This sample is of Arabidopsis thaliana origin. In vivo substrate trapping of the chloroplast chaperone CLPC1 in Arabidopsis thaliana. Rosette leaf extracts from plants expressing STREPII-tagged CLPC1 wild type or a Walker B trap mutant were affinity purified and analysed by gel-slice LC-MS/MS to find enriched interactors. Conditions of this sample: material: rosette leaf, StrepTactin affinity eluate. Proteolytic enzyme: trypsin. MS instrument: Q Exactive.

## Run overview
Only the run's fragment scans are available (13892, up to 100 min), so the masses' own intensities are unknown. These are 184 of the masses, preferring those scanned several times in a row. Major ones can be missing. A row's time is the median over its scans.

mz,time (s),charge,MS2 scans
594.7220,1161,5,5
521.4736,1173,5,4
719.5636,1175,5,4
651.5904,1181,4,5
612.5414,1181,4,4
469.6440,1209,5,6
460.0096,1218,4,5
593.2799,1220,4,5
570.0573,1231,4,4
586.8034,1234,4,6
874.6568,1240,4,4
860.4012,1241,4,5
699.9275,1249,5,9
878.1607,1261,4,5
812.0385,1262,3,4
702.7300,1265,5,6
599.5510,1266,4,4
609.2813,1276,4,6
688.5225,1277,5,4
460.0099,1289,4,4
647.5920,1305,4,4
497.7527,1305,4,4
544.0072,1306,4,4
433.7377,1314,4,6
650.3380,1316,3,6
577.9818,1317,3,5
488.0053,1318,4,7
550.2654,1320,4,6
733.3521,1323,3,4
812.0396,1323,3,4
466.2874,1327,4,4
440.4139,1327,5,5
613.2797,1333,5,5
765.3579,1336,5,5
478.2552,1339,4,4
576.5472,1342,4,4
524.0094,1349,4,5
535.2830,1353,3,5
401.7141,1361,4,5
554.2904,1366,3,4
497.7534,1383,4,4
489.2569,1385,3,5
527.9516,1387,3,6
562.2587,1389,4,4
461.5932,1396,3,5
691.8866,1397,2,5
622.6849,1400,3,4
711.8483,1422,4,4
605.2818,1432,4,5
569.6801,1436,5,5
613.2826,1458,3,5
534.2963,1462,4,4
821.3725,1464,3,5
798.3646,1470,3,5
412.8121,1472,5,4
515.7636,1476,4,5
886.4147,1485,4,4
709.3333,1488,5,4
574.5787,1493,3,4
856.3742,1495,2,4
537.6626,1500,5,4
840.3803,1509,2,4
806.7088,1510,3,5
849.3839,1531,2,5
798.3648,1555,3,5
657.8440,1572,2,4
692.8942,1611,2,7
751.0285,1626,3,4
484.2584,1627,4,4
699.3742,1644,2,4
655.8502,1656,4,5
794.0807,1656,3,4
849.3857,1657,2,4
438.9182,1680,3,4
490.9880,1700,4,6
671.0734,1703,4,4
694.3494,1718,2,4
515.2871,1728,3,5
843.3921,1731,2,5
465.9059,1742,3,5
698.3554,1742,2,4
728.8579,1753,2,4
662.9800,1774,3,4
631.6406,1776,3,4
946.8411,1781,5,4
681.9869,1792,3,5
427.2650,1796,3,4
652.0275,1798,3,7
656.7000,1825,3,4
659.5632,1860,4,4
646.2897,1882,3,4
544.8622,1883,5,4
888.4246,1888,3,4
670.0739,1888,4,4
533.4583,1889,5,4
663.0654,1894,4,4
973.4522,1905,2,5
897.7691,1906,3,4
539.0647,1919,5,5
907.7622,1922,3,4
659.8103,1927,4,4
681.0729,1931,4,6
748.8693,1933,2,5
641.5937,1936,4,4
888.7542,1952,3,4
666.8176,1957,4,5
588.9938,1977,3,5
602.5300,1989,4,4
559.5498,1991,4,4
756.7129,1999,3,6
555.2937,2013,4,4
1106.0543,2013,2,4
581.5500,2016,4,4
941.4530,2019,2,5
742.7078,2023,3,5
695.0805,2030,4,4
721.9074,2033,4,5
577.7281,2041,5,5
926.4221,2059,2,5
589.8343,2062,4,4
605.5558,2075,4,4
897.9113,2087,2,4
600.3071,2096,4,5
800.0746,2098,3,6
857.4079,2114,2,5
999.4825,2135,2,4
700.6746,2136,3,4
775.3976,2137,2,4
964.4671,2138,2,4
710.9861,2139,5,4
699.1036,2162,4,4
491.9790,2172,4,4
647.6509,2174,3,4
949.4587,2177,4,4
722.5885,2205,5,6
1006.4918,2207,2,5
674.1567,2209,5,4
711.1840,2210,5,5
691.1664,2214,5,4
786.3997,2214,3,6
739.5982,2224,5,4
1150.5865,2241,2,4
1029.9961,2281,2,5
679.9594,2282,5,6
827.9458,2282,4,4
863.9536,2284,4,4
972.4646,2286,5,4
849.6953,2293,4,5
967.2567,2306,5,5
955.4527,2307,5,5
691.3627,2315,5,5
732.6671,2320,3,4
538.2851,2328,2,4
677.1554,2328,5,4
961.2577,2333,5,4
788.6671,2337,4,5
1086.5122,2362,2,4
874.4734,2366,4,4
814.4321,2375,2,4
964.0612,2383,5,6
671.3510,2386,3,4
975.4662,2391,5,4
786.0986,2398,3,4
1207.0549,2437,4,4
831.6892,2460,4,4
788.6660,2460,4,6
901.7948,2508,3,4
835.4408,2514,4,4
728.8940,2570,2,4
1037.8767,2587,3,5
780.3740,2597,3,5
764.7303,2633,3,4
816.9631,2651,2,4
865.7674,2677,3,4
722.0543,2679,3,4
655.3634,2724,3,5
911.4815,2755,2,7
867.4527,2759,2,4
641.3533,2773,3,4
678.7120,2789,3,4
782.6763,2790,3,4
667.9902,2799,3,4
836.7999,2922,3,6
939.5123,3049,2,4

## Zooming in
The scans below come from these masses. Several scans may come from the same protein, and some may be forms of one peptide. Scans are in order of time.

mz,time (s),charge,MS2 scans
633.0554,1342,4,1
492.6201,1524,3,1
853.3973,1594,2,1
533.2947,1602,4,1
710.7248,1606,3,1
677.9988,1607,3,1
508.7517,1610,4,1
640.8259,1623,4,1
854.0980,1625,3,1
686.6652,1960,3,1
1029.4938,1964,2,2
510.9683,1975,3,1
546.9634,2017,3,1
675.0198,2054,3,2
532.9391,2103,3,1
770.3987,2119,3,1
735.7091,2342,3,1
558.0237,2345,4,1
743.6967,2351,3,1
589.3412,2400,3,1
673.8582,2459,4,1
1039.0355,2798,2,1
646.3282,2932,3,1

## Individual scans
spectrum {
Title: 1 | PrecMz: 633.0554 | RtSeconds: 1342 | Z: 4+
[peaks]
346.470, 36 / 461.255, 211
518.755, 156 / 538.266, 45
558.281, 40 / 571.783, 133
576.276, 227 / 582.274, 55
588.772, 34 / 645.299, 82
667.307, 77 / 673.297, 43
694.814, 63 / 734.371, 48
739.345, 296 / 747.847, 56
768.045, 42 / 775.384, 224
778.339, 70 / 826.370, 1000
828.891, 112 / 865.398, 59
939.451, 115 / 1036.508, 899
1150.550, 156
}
Assigned peaks: 461.255 is y4, 576.276 is y5, 739.345 is y6, 826.370 is y7, 939.451 is y8, 1036.508 is y9, 518.755 is y9++, 1150.550 is y10, 775.384 is y14++
Best hit: ANQGLTHEEPSSKNPLSYDTQGR - 0.90
From: Transcription factor BIM2 (BIM2, Q9CAA4)

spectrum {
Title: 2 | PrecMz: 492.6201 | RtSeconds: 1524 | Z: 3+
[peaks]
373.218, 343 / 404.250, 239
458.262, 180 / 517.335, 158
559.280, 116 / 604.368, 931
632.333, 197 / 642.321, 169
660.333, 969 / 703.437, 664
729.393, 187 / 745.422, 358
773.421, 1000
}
Assigned peaks: 404.250 is y3, 517.335 is y4, 604.368 is y5, 703.437 is y6, 559.280 is b5, 660.333 is b6, 773.421 is b7, 642.321 is b6-H2O, 632.333 is a6, 745.422 is a7, 458.262 is internal SLKE
Best hit: SSLRDTIVSLKEK - 0.99
From: NAD-dependent epimerase/dehydratase domain-containing protein (At1g09490, A0A178WBP0)

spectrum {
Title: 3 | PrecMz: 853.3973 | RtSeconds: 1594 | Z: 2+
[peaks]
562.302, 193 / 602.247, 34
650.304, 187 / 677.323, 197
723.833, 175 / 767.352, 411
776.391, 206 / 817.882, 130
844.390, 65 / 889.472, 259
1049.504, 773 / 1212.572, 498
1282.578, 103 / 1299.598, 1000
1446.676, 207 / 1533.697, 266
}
Assigned peaks: 562.302 is y5, 677.323 is y6, 776.391 is y7, 889.472 is y8, 1049.504 is y9, 1212.572 is y10, 1299.598 is y11, 650.304 is y11++, 1446.676 is y12, 723.833 is y12++, 1533.697 is y13, 767.352 is y13++, 817.882 is y14++, 1282.578 is b11-H2O, 844.390 is precursor-H2O++
Best hit: ATSFSYC(cam)LVDRDSGK - 0.99
From: Protein ASPARTIC PROTEASE IN GUARD CELL 1 (ASPG1, Q9LS40)

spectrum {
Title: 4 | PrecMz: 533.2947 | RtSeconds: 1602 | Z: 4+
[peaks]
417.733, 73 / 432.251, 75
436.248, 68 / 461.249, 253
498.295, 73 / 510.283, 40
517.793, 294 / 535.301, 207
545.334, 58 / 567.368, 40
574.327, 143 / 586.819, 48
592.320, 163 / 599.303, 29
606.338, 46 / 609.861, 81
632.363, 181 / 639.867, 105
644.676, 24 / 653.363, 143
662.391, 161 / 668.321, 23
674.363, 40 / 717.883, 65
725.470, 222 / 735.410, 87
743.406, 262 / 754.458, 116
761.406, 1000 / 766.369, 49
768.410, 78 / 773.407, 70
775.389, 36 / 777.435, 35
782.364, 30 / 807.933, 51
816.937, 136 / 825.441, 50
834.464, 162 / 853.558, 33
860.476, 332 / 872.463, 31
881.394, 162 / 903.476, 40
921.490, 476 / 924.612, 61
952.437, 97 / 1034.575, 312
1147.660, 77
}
Assigned peaks: 535.301 is y5, 777.435 is y7, 834.464 is y8, 417.733 is y8++, 921.490 is y9, 461.249 is y9++, 1034.575 is y10, 517.793 is y10++, 1147.660 is y11, 574.327 is y11++, 609.861 is y12++, 653.363 is y13++, 717.883 is y14++, 768.410 is y15++, 816.937 is y16++, 498.295 is b5, 825.441 is b8, 903.476 is y9-H2O, 807.933 is y16-H2O++, 872.463 is y17-H2O++, 599.303 is internal PTESAI
Best hit: VIGVEPTESAILSGGK(cam)PGPHK - 0.40; else VIGVEPTESAILSGGKPGPH(cam)K - 0.25
Too few site-determining ions to place the modification firmly.
From: Cysteine synthase, chloroplastic/chromoplastic (OASB, P47999), if the peptide is right

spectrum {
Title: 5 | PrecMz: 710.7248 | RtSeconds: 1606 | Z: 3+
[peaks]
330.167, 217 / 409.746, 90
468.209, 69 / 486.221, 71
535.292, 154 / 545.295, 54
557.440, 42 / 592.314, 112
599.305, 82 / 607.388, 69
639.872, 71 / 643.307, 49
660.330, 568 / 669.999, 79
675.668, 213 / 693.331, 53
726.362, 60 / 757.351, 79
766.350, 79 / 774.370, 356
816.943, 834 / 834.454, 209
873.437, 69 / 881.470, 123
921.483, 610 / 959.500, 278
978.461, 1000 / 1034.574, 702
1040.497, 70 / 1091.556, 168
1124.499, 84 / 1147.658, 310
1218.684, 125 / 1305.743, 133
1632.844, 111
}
Assigned peaks: 535.292 is y5, 834.454 is y8, 921.483 is y9, 1034.574 is y10, 1147.658 is y11, 1218.684 is y12, 1305.743 is y13, 1632.844 is y16, 816.943 is y16++, 881.470 is y17++, 959.500 is y19++
Best hit: VIGVEPTESAILSGGK(cam)PGPHK - 0.60; else VIGVEPTESAILSGGKPGPH(cam)K - 0.10
Too few site-determining ions to place the modification firmly.
From: Cysteine synthase, chloroplastic/chromoplastic (OASB, P47999), if the peptide is right

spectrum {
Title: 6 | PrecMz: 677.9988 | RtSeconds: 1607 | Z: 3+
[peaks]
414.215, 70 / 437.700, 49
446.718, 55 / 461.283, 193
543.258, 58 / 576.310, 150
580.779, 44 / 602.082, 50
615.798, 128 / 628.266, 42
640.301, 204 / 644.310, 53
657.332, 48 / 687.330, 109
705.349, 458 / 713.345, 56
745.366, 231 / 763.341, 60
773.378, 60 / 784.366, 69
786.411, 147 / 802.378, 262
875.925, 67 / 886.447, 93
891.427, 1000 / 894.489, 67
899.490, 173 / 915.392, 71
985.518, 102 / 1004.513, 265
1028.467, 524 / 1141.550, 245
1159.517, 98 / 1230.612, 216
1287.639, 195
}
Assigned peaks: 461.283 is y4, 576.310 is y5, 705.349 is y6, 891.427 is y7, 1004.513 is y8, 1230.612 is y10, 615.798 is y10++, 1287.639 is y11, 640.301 is y16+++, 414.215 is b3, 543.258 is b4, 644.310 is b5, 745.366 is b6, 802.378 is b7, 1028.467 is b9, 1141.550 is b10, 687.330 is y6-H2O, 437.700 is y7-NH3++, 784.366 is b7-H2O
Best hit: IHYETTGPEIWEDTRGK - 0.98
From: Cysteine synthase, chloroplastic/chromoplastic (OASB, P47999)

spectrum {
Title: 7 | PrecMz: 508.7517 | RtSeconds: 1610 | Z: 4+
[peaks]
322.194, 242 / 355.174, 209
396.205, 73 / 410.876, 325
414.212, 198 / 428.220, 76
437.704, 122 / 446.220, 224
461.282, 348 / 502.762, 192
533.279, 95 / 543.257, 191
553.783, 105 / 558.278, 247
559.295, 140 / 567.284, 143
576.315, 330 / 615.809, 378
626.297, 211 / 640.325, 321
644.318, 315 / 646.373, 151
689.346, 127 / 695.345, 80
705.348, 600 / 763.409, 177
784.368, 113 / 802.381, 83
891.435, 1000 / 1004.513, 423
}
Same neutral mass as scan 6, at another charge and at about the same time. Shared peaks include that scan's b4, b7, y4, y5, y6, y7, y8 and y10++.
Assigned peaks: 461.282 is y4, 576.315 is y5, 705.348 is y6, 891.435 is y7, 446.220 is y7++, 1004.513 is y8, 502.762 is y8++, 567.284 is y9++, 615.809 is y10++, 410.876 is y10+++, 644.318 is y11++, 414.212 is b3, 543.257 is b4, 802.381 is b7, 437.704 is y7-NH3++, 558.278 is y9-H2O++, 396.205 is b3-H2O, 626.297 is b5-H2O, 784.368 is b7-H2O
Best hit: IHYETTGPEIWEDTRGK - 0.99
From: Cysteine synthase, chloroplastic/chromoplastic (OASB, P47999)

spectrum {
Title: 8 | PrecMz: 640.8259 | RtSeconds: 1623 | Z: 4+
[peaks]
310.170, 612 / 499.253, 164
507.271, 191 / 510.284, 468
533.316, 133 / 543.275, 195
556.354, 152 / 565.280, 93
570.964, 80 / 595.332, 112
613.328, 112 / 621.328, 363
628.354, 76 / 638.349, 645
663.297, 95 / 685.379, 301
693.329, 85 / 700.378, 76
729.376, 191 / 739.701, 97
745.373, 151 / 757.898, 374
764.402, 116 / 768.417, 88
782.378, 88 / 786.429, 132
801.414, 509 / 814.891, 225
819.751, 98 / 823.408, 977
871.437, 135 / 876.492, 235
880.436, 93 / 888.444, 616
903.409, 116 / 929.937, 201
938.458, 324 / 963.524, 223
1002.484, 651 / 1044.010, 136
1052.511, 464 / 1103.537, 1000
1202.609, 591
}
Assigned peaks: 510.284 is y4, 638.349 is y5, 801.414 is y6, 888.444 is y7, 1002.484 is y8, 1103.537 is y9, 1202.609 is y10, 823.408 is y14++, 938.458 is y16++, 1052.511 is y18++, 556.354 is b5, 685.379 is b6, 786.429 is b7, 729.376 is b13++, 880.436 is b16++, 621.328 is y5-NH3, 543.275 is y9-H2O++, 814.891 is y14-NH3++, 929.937 is y16-NH3++, 1044.010 is y18-NH3++, 768.417 is b7-H2O, 871.437 is b16-H2O++
Best hit: SQIKVETEGEEKVTNSYQSIYK - 0.99
From: GrpE protein homolog (EMB1241, Q9XQC7)

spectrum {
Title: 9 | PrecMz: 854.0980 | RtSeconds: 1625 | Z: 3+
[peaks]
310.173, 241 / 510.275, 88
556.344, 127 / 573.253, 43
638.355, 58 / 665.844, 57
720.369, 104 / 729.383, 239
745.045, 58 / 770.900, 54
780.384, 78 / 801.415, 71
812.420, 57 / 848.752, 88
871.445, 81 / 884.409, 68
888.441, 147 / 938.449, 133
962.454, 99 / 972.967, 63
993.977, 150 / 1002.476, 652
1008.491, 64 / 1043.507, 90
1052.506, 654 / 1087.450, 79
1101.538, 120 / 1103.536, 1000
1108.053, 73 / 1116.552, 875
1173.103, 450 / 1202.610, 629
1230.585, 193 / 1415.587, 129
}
The same neutral mass as scan 8, in a different charge state and at about the same time. Shared peaks include that scan's y5, y6, y7, y8, y9, y10, y16++ and y18++.
Assigned peaks: 310.173 is y2, 638.355 is y5, 801.415 is y6, 888.441 is y7, 1002.476 is y8, 1103.536 is y9, 1202.610 is y10, 665.844 is y11++, 938.449 is y16++, 1052.506 is y18++, 1116.552 is y19++, 1173.103 is y20++, 556.344 is b5, 1101.538 is b10, 1230.585 is b11, 729.383 is b13++, 993.977 is y17-H2O++, 1043.507 is y18-H2O++, 1108.053 is y19-NH3++, 720.369 is b13-H2O++, 770.900 is b14-H2O++, 871.445 is b16-H2O++
Best hit: SQIKVETEGEEKVTNSYQSIYK - 0.99
From: GrpE protein homolog (EMB1241, Q9XQC7)

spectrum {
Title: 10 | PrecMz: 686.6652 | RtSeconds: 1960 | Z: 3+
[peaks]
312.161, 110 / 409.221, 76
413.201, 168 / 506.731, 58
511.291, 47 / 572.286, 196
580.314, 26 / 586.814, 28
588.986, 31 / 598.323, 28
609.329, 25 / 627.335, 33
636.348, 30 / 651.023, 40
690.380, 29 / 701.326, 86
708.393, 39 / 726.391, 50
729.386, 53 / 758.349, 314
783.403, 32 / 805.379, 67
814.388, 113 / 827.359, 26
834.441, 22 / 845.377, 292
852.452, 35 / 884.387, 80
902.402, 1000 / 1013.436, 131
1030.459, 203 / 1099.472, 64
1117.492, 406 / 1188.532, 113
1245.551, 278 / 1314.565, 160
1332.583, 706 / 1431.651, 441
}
Assigned peaks: 409.221 is y3, 572.286 is y4, 701.326 is y5, 758.349 is y6, 845.377 is y7, 902.402 is y8, 1030.459 is y9, 1117.492 is y10, 1188.532 is y11, 1245.551 is y12, 1332.583 is y13, 1431.651 is y14, 814.388 is y16++, 627.335 is b6, 884.387 is y8-H2O, 1013.436 is y9-NH3, 506.731 is y9-H2O++, 1099.472 is y10-H2O, 1314.565 is y13-H2O, 805.379 is y16-H2O++, 413.201 is b4-H2O, 609.329 is b6-H2O, 708.393 is b7-H2O, 852.452 is b9-H2O, 511.291 is internal PVVSGA
Best hit: DLTTPVVSGASQGSGEYFSR - 0.99
From: Protein ASPARTIC PROTEASE IN GUARD CELL 1 (ASPG1, Q9LS40)

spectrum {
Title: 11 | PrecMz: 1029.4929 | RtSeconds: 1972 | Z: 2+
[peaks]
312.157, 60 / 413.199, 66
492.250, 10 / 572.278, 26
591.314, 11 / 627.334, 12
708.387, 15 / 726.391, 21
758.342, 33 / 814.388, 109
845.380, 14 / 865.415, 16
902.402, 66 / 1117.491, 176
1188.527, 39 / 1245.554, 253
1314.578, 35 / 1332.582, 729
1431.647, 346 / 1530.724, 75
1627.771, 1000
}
The same neutral mass as scan 10, at another charge and at about the same time. Recurring here: scan 10's y7, y8, y10, y11, y12, y13, y14 and y16++.
Assigned peaks: 572.278 is y4, 758.342 is y6, 845.380 is y7, 902.402 is y8, 1117.491 is y10, 1188.527 is y11, 1245.554 is y12, 1332.582 is y13, 1431.647 is y14, 1530.724 is y15, 1627.771 is y16, 814.388 is y16++, 627.334 is b6, 1314.578 is y13-H2O, 312.157 is b3-H2O, 413.199 is b4-H2O, 708.387 is b7-H2O
Best hit: DLTTPVVSGASQGSGEYFSR - 0.99
From: Protein ASPARTIC PROTEASE IN GUARD CELL 1 (ASPG1, Q9LS40)

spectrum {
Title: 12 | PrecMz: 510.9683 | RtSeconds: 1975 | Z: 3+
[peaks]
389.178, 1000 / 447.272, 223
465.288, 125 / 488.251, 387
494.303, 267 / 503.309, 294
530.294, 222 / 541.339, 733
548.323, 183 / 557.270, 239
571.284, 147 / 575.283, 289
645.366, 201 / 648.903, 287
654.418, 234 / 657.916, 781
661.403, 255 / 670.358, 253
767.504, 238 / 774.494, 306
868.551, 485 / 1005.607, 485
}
Assigned peaks: 541.339 is y5, 654.418 is y6, 767.504 is y7, 868.551 is y8, 1005.607 is y9, 503.309 is y9++, 657.916 is y12++, 494.303 is y9-H2O++, 648.903 is y12-H2O++, 447.272 is internal PVIH, 548.323 is internal PVIHT, 661.403 is internal PVIHTL
Best hit: SEPVIHTLLPLSPK - 0.90
From: ATP synthase gamma chain 1, chloroplastic (ATPC1, Q01908)

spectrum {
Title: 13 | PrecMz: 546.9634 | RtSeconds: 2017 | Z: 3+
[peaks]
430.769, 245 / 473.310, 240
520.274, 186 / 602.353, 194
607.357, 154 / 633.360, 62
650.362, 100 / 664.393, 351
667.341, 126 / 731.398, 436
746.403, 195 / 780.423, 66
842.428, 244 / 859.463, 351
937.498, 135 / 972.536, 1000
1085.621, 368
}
Assigned peaks: 473.310 is y5, 602.353 is y6, 731.398 is y7, 859.463 is y8, 972.536 is y9, 1085.621 is y10, 607.357 is y11++, 746.403 is y13++, 667.341 is b5, 780.423 is b6, 842.428 is y8-NH3, 520.274 is internal YDKI
Best hit: FYDKILQEEIGGVK - 0.99
From: Eukaryotic translation initiation factor 3 subunit I (TIF3I1, Q38884)

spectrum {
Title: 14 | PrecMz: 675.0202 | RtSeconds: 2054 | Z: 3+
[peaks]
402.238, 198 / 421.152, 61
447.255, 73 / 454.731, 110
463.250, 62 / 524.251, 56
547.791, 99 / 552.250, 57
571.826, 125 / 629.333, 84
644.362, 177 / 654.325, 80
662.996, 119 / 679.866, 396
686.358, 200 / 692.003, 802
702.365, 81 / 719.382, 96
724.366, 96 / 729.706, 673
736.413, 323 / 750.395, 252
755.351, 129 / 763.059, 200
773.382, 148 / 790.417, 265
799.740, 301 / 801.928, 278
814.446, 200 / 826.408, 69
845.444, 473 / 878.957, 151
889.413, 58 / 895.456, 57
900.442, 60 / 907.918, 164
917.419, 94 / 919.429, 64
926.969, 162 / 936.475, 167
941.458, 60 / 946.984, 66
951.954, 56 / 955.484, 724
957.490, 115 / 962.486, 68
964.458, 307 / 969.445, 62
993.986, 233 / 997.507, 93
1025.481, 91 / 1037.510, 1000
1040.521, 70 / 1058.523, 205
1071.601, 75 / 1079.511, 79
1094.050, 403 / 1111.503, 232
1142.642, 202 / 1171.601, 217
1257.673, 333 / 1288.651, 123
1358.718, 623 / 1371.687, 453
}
Assigned peaks: 402.238 is y4, 1071.601 is y10, 1142.642 is y11, 571.826 is y11++, 1257.673 is y12, 629.333 is y12++, 1358.718 is y13, 679.866 is y13++, 736.413 is y14++, 801.928 is y15++, 845.444 is y16++, 926.969 is y17++, 955.484 is y18++, 552.250 is b5, 946.984 is y18-NH3++
Best hit: IGYSMITDAEEKGLITPGK - 0.99
From: Cysteine synthase, chloroplastic/chromoplastic (OASB, P47999)

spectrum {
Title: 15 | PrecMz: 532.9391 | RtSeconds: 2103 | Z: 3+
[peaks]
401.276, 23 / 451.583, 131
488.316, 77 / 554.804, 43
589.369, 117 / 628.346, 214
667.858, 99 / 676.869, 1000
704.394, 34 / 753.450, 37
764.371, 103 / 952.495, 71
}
Assigned peaks: 488.316 is y4, 589.369 is y5, 704.394 is y6, 952.495 is y8, 554.804 is y9++, 628.346 is y10++, 676.869 is y11++, 451.583 is y11+++, 667.858 is y11-H2O++, 764.371 is internal PFRFTD
Best hit: DEPFRFTDTSLIR - 0.99
From: Protein ABCI7, chloroplastic (ABCI7, Q9LQK7)

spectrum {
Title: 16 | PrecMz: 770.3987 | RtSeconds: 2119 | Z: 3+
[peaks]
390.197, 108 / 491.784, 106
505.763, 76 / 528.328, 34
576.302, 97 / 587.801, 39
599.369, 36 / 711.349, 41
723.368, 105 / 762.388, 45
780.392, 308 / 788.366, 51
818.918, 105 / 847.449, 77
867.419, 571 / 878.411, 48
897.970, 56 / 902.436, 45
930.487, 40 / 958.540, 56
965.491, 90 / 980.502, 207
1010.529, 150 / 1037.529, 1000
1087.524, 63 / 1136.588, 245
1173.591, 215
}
Assigned peaks: 390.197 is y4, 576.302 is y6, 723.368 is y7, 780.392 is y8, 867.419 is y9, 980.502 is y10, 1037.529 is y11, 1136.588 is y12, 1010.529 is b8, 505.763 is b8++, 1173.591 is b9, 762.388 is y8-H2O, 902.436 is b16-NH3++
Best hit: NKKIDTFYYVGLSGFSVGGEK - 0.90
From: Protein ASPARTIC PROTEASE IN GUARD CELL 1 (ASPG1, Q9LS40)

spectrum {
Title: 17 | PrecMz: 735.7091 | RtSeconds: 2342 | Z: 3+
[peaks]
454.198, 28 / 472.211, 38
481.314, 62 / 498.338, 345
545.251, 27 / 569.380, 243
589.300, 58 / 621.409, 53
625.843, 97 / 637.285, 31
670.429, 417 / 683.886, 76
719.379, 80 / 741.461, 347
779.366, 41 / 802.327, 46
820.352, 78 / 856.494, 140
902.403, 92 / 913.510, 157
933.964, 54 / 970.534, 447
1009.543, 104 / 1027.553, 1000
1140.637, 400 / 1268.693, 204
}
Assigned peaks: 498.338 is y4, 569.380 is y5, 670.429 is y6, 741.461 is y7, 856.494 is y8, 913.510 is y9, 970.534 is y10, 1027.553 is y11, 1140.637 is y12, 1268.693 is y13, 637.285 is b6, 481.314 is y4-NH3, 1009.543 is y11-H2O, 625.843 is y13-H2O++, 719.379 is y15-NH3++, 472.211 is b5-H2O, 820.352 is b8-H2O
Best hit: SSSLDFNSVQLGGGDATAPLLR - 0.99
From: Protein ASPARTIC PROTEASE IN GUARD CELL 1 (ASPG1, Q9LS40)

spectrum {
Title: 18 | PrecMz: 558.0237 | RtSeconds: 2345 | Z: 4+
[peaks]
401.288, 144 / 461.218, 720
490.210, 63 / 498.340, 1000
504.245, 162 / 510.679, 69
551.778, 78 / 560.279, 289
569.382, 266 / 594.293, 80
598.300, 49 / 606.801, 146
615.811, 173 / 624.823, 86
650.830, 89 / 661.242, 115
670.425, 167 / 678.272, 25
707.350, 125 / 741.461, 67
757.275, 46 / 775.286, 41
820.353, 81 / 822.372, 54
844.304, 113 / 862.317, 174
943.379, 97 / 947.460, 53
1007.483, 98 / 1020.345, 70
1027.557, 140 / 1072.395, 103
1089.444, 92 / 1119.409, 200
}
Assigned peaks: 401.288 is y3, 498.340 is y4, 569.382 is y5, 670.425 is y6, 741.461 is y7, 1027.557 is y11, 661.242 is b6, 775.286 is b7, 862.317 is b8, 1089.444 is b10, 757.275 is b7-H2O, 844.304 is b8-H2O, 943.379 is b9-H2O
Best hit: SSSLDFNSVQLGGGDATAPLLR and an aluminium ion in place of three protons (+23.958 Da), position not fixed by the fragments - 0.40
From: Protein ASPARTIC PROTEASE IN GUARD CELL 1 (ASPG1, Q9LS40), if the peptide is right

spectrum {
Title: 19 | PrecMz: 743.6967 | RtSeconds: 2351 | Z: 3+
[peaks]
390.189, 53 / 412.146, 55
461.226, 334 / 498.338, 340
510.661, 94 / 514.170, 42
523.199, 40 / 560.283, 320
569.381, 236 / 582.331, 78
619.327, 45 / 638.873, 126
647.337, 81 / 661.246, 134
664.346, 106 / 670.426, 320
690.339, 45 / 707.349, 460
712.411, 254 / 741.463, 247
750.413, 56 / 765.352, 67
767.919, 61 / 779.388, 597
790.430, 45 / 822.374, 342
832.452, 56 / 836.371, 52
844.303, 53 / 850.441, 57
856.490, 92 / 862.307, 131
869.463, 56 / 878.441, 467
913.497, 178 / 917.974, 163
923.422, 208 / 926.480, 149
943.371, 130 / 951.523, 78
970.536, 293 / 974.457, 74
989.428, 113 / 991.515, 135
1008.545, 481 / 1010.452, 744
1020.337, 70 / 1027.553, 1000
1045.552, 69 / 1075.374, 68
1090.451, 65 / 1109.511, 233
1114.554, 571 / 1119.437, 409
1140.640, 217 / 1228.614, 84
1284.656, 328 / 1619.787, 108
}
Compared with scan 17, this peptide measures about 23.96 Da heavier. Recurring here: that scan's y5, y6, y7, y8, y9, y10, y11 and y12. Shifted by that mass: scan 17's b6 to 661.246.
Assigned peaks: 498.338 is y4, 569.381 is y5, 670.426 is y6, 741.463 is y7, 856.490 is y8, 913.497 is y9, 970.536 is y10, 1027.553 is y11, 1140.640 is y12, 514.170 is b5, 661.246 is b6, 862.307 is b8, 844.303 is b8-H2O, 943.371 is b9-H2O
Best hit: SSSLDFNSVQLGGGDATAPLLR with an aluminium ion in place of three protons (+23.958 Da); the site is not settled - 0.90
From: Protein ASPARTIC PROTEASE IN GUARD CELL 1 (ASPG1, Q9LS40)

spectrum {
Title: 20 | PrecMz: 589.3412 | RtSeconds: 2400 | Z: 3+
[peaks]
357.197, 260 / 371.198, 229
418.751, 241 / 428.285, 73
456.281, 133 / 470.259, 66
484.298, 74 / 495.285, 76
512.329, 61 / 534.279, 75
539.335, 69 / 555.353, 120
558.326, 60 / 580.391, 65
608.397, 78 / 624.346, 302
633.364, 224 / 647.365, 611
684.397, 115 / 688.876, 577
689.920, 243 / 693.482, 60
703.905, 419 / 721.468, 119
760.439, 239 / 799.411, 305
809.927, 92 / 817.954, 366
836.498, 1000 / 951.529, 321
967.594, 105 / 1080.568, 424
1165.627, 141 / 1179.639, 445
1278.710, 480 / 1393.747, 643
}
Assigned peaks: 967.594 is y8, 484.298 is y8++, 456.281 is b4, 555.353 is b5, 684.397 is b6, 799.411 is b7, 647.365 is b11++, 703.905 is b12++, 760.439 is b13++, 817.954 is b14++, 428.285 is a4, 721.468 is internal PQRLLL
Best hit: IKDVVEDPQRLLLDI - 0.99
From: Dihydrolipoyllysine-residue succinyltransferase component of 2-oxoglutarate dehydrogenase complex 1, mitochondrial (At5g55070, Q9FLQ4)

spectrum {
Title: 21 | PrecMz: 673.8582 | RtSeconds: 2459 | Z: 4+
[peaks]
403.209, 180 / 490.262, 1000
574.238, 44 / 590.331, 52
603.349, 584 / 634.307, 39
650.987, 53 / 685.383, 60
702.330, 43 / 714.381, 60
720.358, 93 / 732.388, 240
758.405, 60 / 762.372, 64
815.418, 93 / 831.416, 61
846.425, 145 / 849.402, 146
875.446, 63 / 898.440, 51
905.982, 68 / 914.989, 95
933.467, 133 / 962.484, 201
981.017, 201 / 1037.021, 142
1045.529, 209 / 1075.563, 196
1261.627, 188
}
Assigned peaks: 490.262 is y4, 603.349 is y5, 732.388 is y6, 846.425 is y7, 933.467 is y8, 574.238 is b5, 702.330 is b6, 849.402 is b7, 962.484 is b8, 1075.563 is b9, 1261.627 is b11, 981.017 is b18++, 1045.529 is b19++, 714.381 is y6-H2O, 815.418 is b15-NH3++, 914.989 is b17-H2O++, 1037.021 is b19-NH3++
Best hit: SIEDEKFLLADKVASLSNELSVER - 0.90
From: GrpE protein homolog (EMB1241, Q9XQC7)

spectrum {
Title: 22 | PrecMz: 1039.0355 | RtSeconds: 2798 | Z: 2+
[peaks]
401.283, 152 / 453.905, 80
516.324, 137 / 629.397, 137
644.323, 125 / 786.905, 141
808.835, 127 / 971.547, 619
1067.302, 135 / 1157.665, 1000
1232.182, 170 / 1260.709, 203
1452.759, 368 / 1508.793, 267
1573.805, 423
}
Assigned peaks: 401.283 is y3, 516.324 is y4, 629.397 is y5, 971.547 is y8, 1157.665 is y10, 786.905 is y14++, 644.323 is y11-NH3++
Best hit: YIIDGPNM(ox)SVNDIIDILR - 0.90
From: NAD-dependent epimerase/dehydratase domain-containing protein (At1g09490, A0A178WBP0)

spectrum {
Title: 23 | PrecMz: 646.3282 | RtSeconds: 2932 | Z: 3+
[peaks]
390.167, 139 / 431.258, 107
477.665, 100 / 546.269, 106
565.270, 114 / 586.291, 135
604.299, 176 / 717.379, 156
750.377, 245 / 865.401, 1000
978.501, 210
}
Assigned peaks: 431.258 is y4, 750.377 is y7, 865.401 is y8, 978.501 is y9, 604.299 is b5, 717.379 is b6, 586.291 is b5-H2O, 390.167 is internal LM(ox)E
Best hit: TLM(ox)ELLNQLDGFDNLGK - 0.90
From: 26S proteasome regulatory subunit 10B homolog A (RPT4A, Q9SEI3)

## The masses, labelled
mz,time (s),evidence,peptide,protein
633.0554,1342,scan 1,ANQGLTHEEPSSKNPLSYDTQGR,BIM2
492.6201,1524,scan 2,SSLRDTIVSLKEK,NAD-dependent epimerase/dehydratase domain-containing protein (A0A178WBP0)
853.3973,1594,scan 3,ATSFSYC(cam)LVDRDSGK,ASPG1
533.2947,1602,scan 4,VIGVEPTESAILSGGK(cam)PGPHK (only a guess),"OASB, if the peptide is right"
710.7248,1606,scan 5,VIGVEPTESAILSGGK(cam)PGPHK (uncertain),"OASB, if the peptide is right"
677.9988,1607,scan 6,IHYETTGPEIWEDTRGK,OASB
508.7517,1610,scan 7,IHYETTGPEIWEDTRGK,OASB
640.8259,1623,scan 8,SQIKVETEGEEKVTNSYQSIYK,GrpE protein homolog (Q9XQC7)
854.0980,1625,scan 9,SQIKVETEGEEKVTNSYQSIYK,GrpE protein homolog (Q9XQC7)
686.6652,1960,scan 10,DLTTPVVSGASQGSGEYFSR,ASPG1
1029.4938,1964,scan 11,DLTTPVVSGASQGSGEYFSR,ASPG1
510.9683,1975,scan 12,SEPVIHTLLPLSPK,ATPC1
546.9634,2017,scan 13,FYDKILQEEIGGVK,TIF3I1
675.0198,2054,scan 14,IGYSMITDAEEKGLITPGK,OASB
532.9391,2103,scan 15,DEPFRFTDTSLIR,ABCI7
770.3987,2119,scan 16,NKKIDTFYYVGLSGFSVGGEK,ASPG1
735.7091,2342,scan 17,SSSLDFNSVQLGGGDATAPLLR,ASPG1
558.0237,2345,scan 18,SSSLDFNSVQLGGGDATAPLLR + an aluminium ion in place of three protons (+23.958 Da) (site open) (only a guess),"ASPG1, if the peptide is right"
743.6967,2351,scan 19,SSSLDFNSVQLGGGDATAPLLR with an aluminium ion in place of three protons (+23.958 Da); the site is not settled,ASPG1
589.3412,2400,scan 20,IKDVVEDPQRLLLDI,At5g55070
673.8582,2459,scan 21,SIEDEKFLLADKVASLSNELSVER,GrpE protein homolog (Q9XQC7)
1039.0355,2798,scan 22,YIIDGPNM(ox)SVNDIIDILR,NAD-dependent epimerase/dehydratase domain-containing protein (A0A178WBP0)
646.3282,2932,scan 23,TLM(ox)ELLNQLDGFDNLGK,RPT4A

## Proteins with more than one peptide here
- Scans 2 and 22: 2 peptides of NAD-dependent epimerase/dehydratase domain-containing protein (At1g09490, A0A178WBP0). These scans cover residues 249-266 and 307-319 of its 322 residues.
- Scans 3, 10, 11, 16, 17 and 19: 4 peptides of Protein ASPARTIC PROTEASE IN GUARD CELL 1 (ASPG1, Q9LS40). These scans cover residues 146-165 and 301-358 of its 500 residues. Scan 18 may belong here too.
- Scans 6, 7 and 14: 2 peptides of Cysteine synthase, chloroplastic/chromoplastic (OASB, P47999). These scans cover residues 119-137 and 226-242 of its 392 residues. Scans 4 and 5 may belong here too.
- Scans 8, 9 and 21: 2 peptides of GrpE protein homolog (EMB1241, Q9XQC7). These scans cover residues 140-163 and 211-232 of its 326 residues.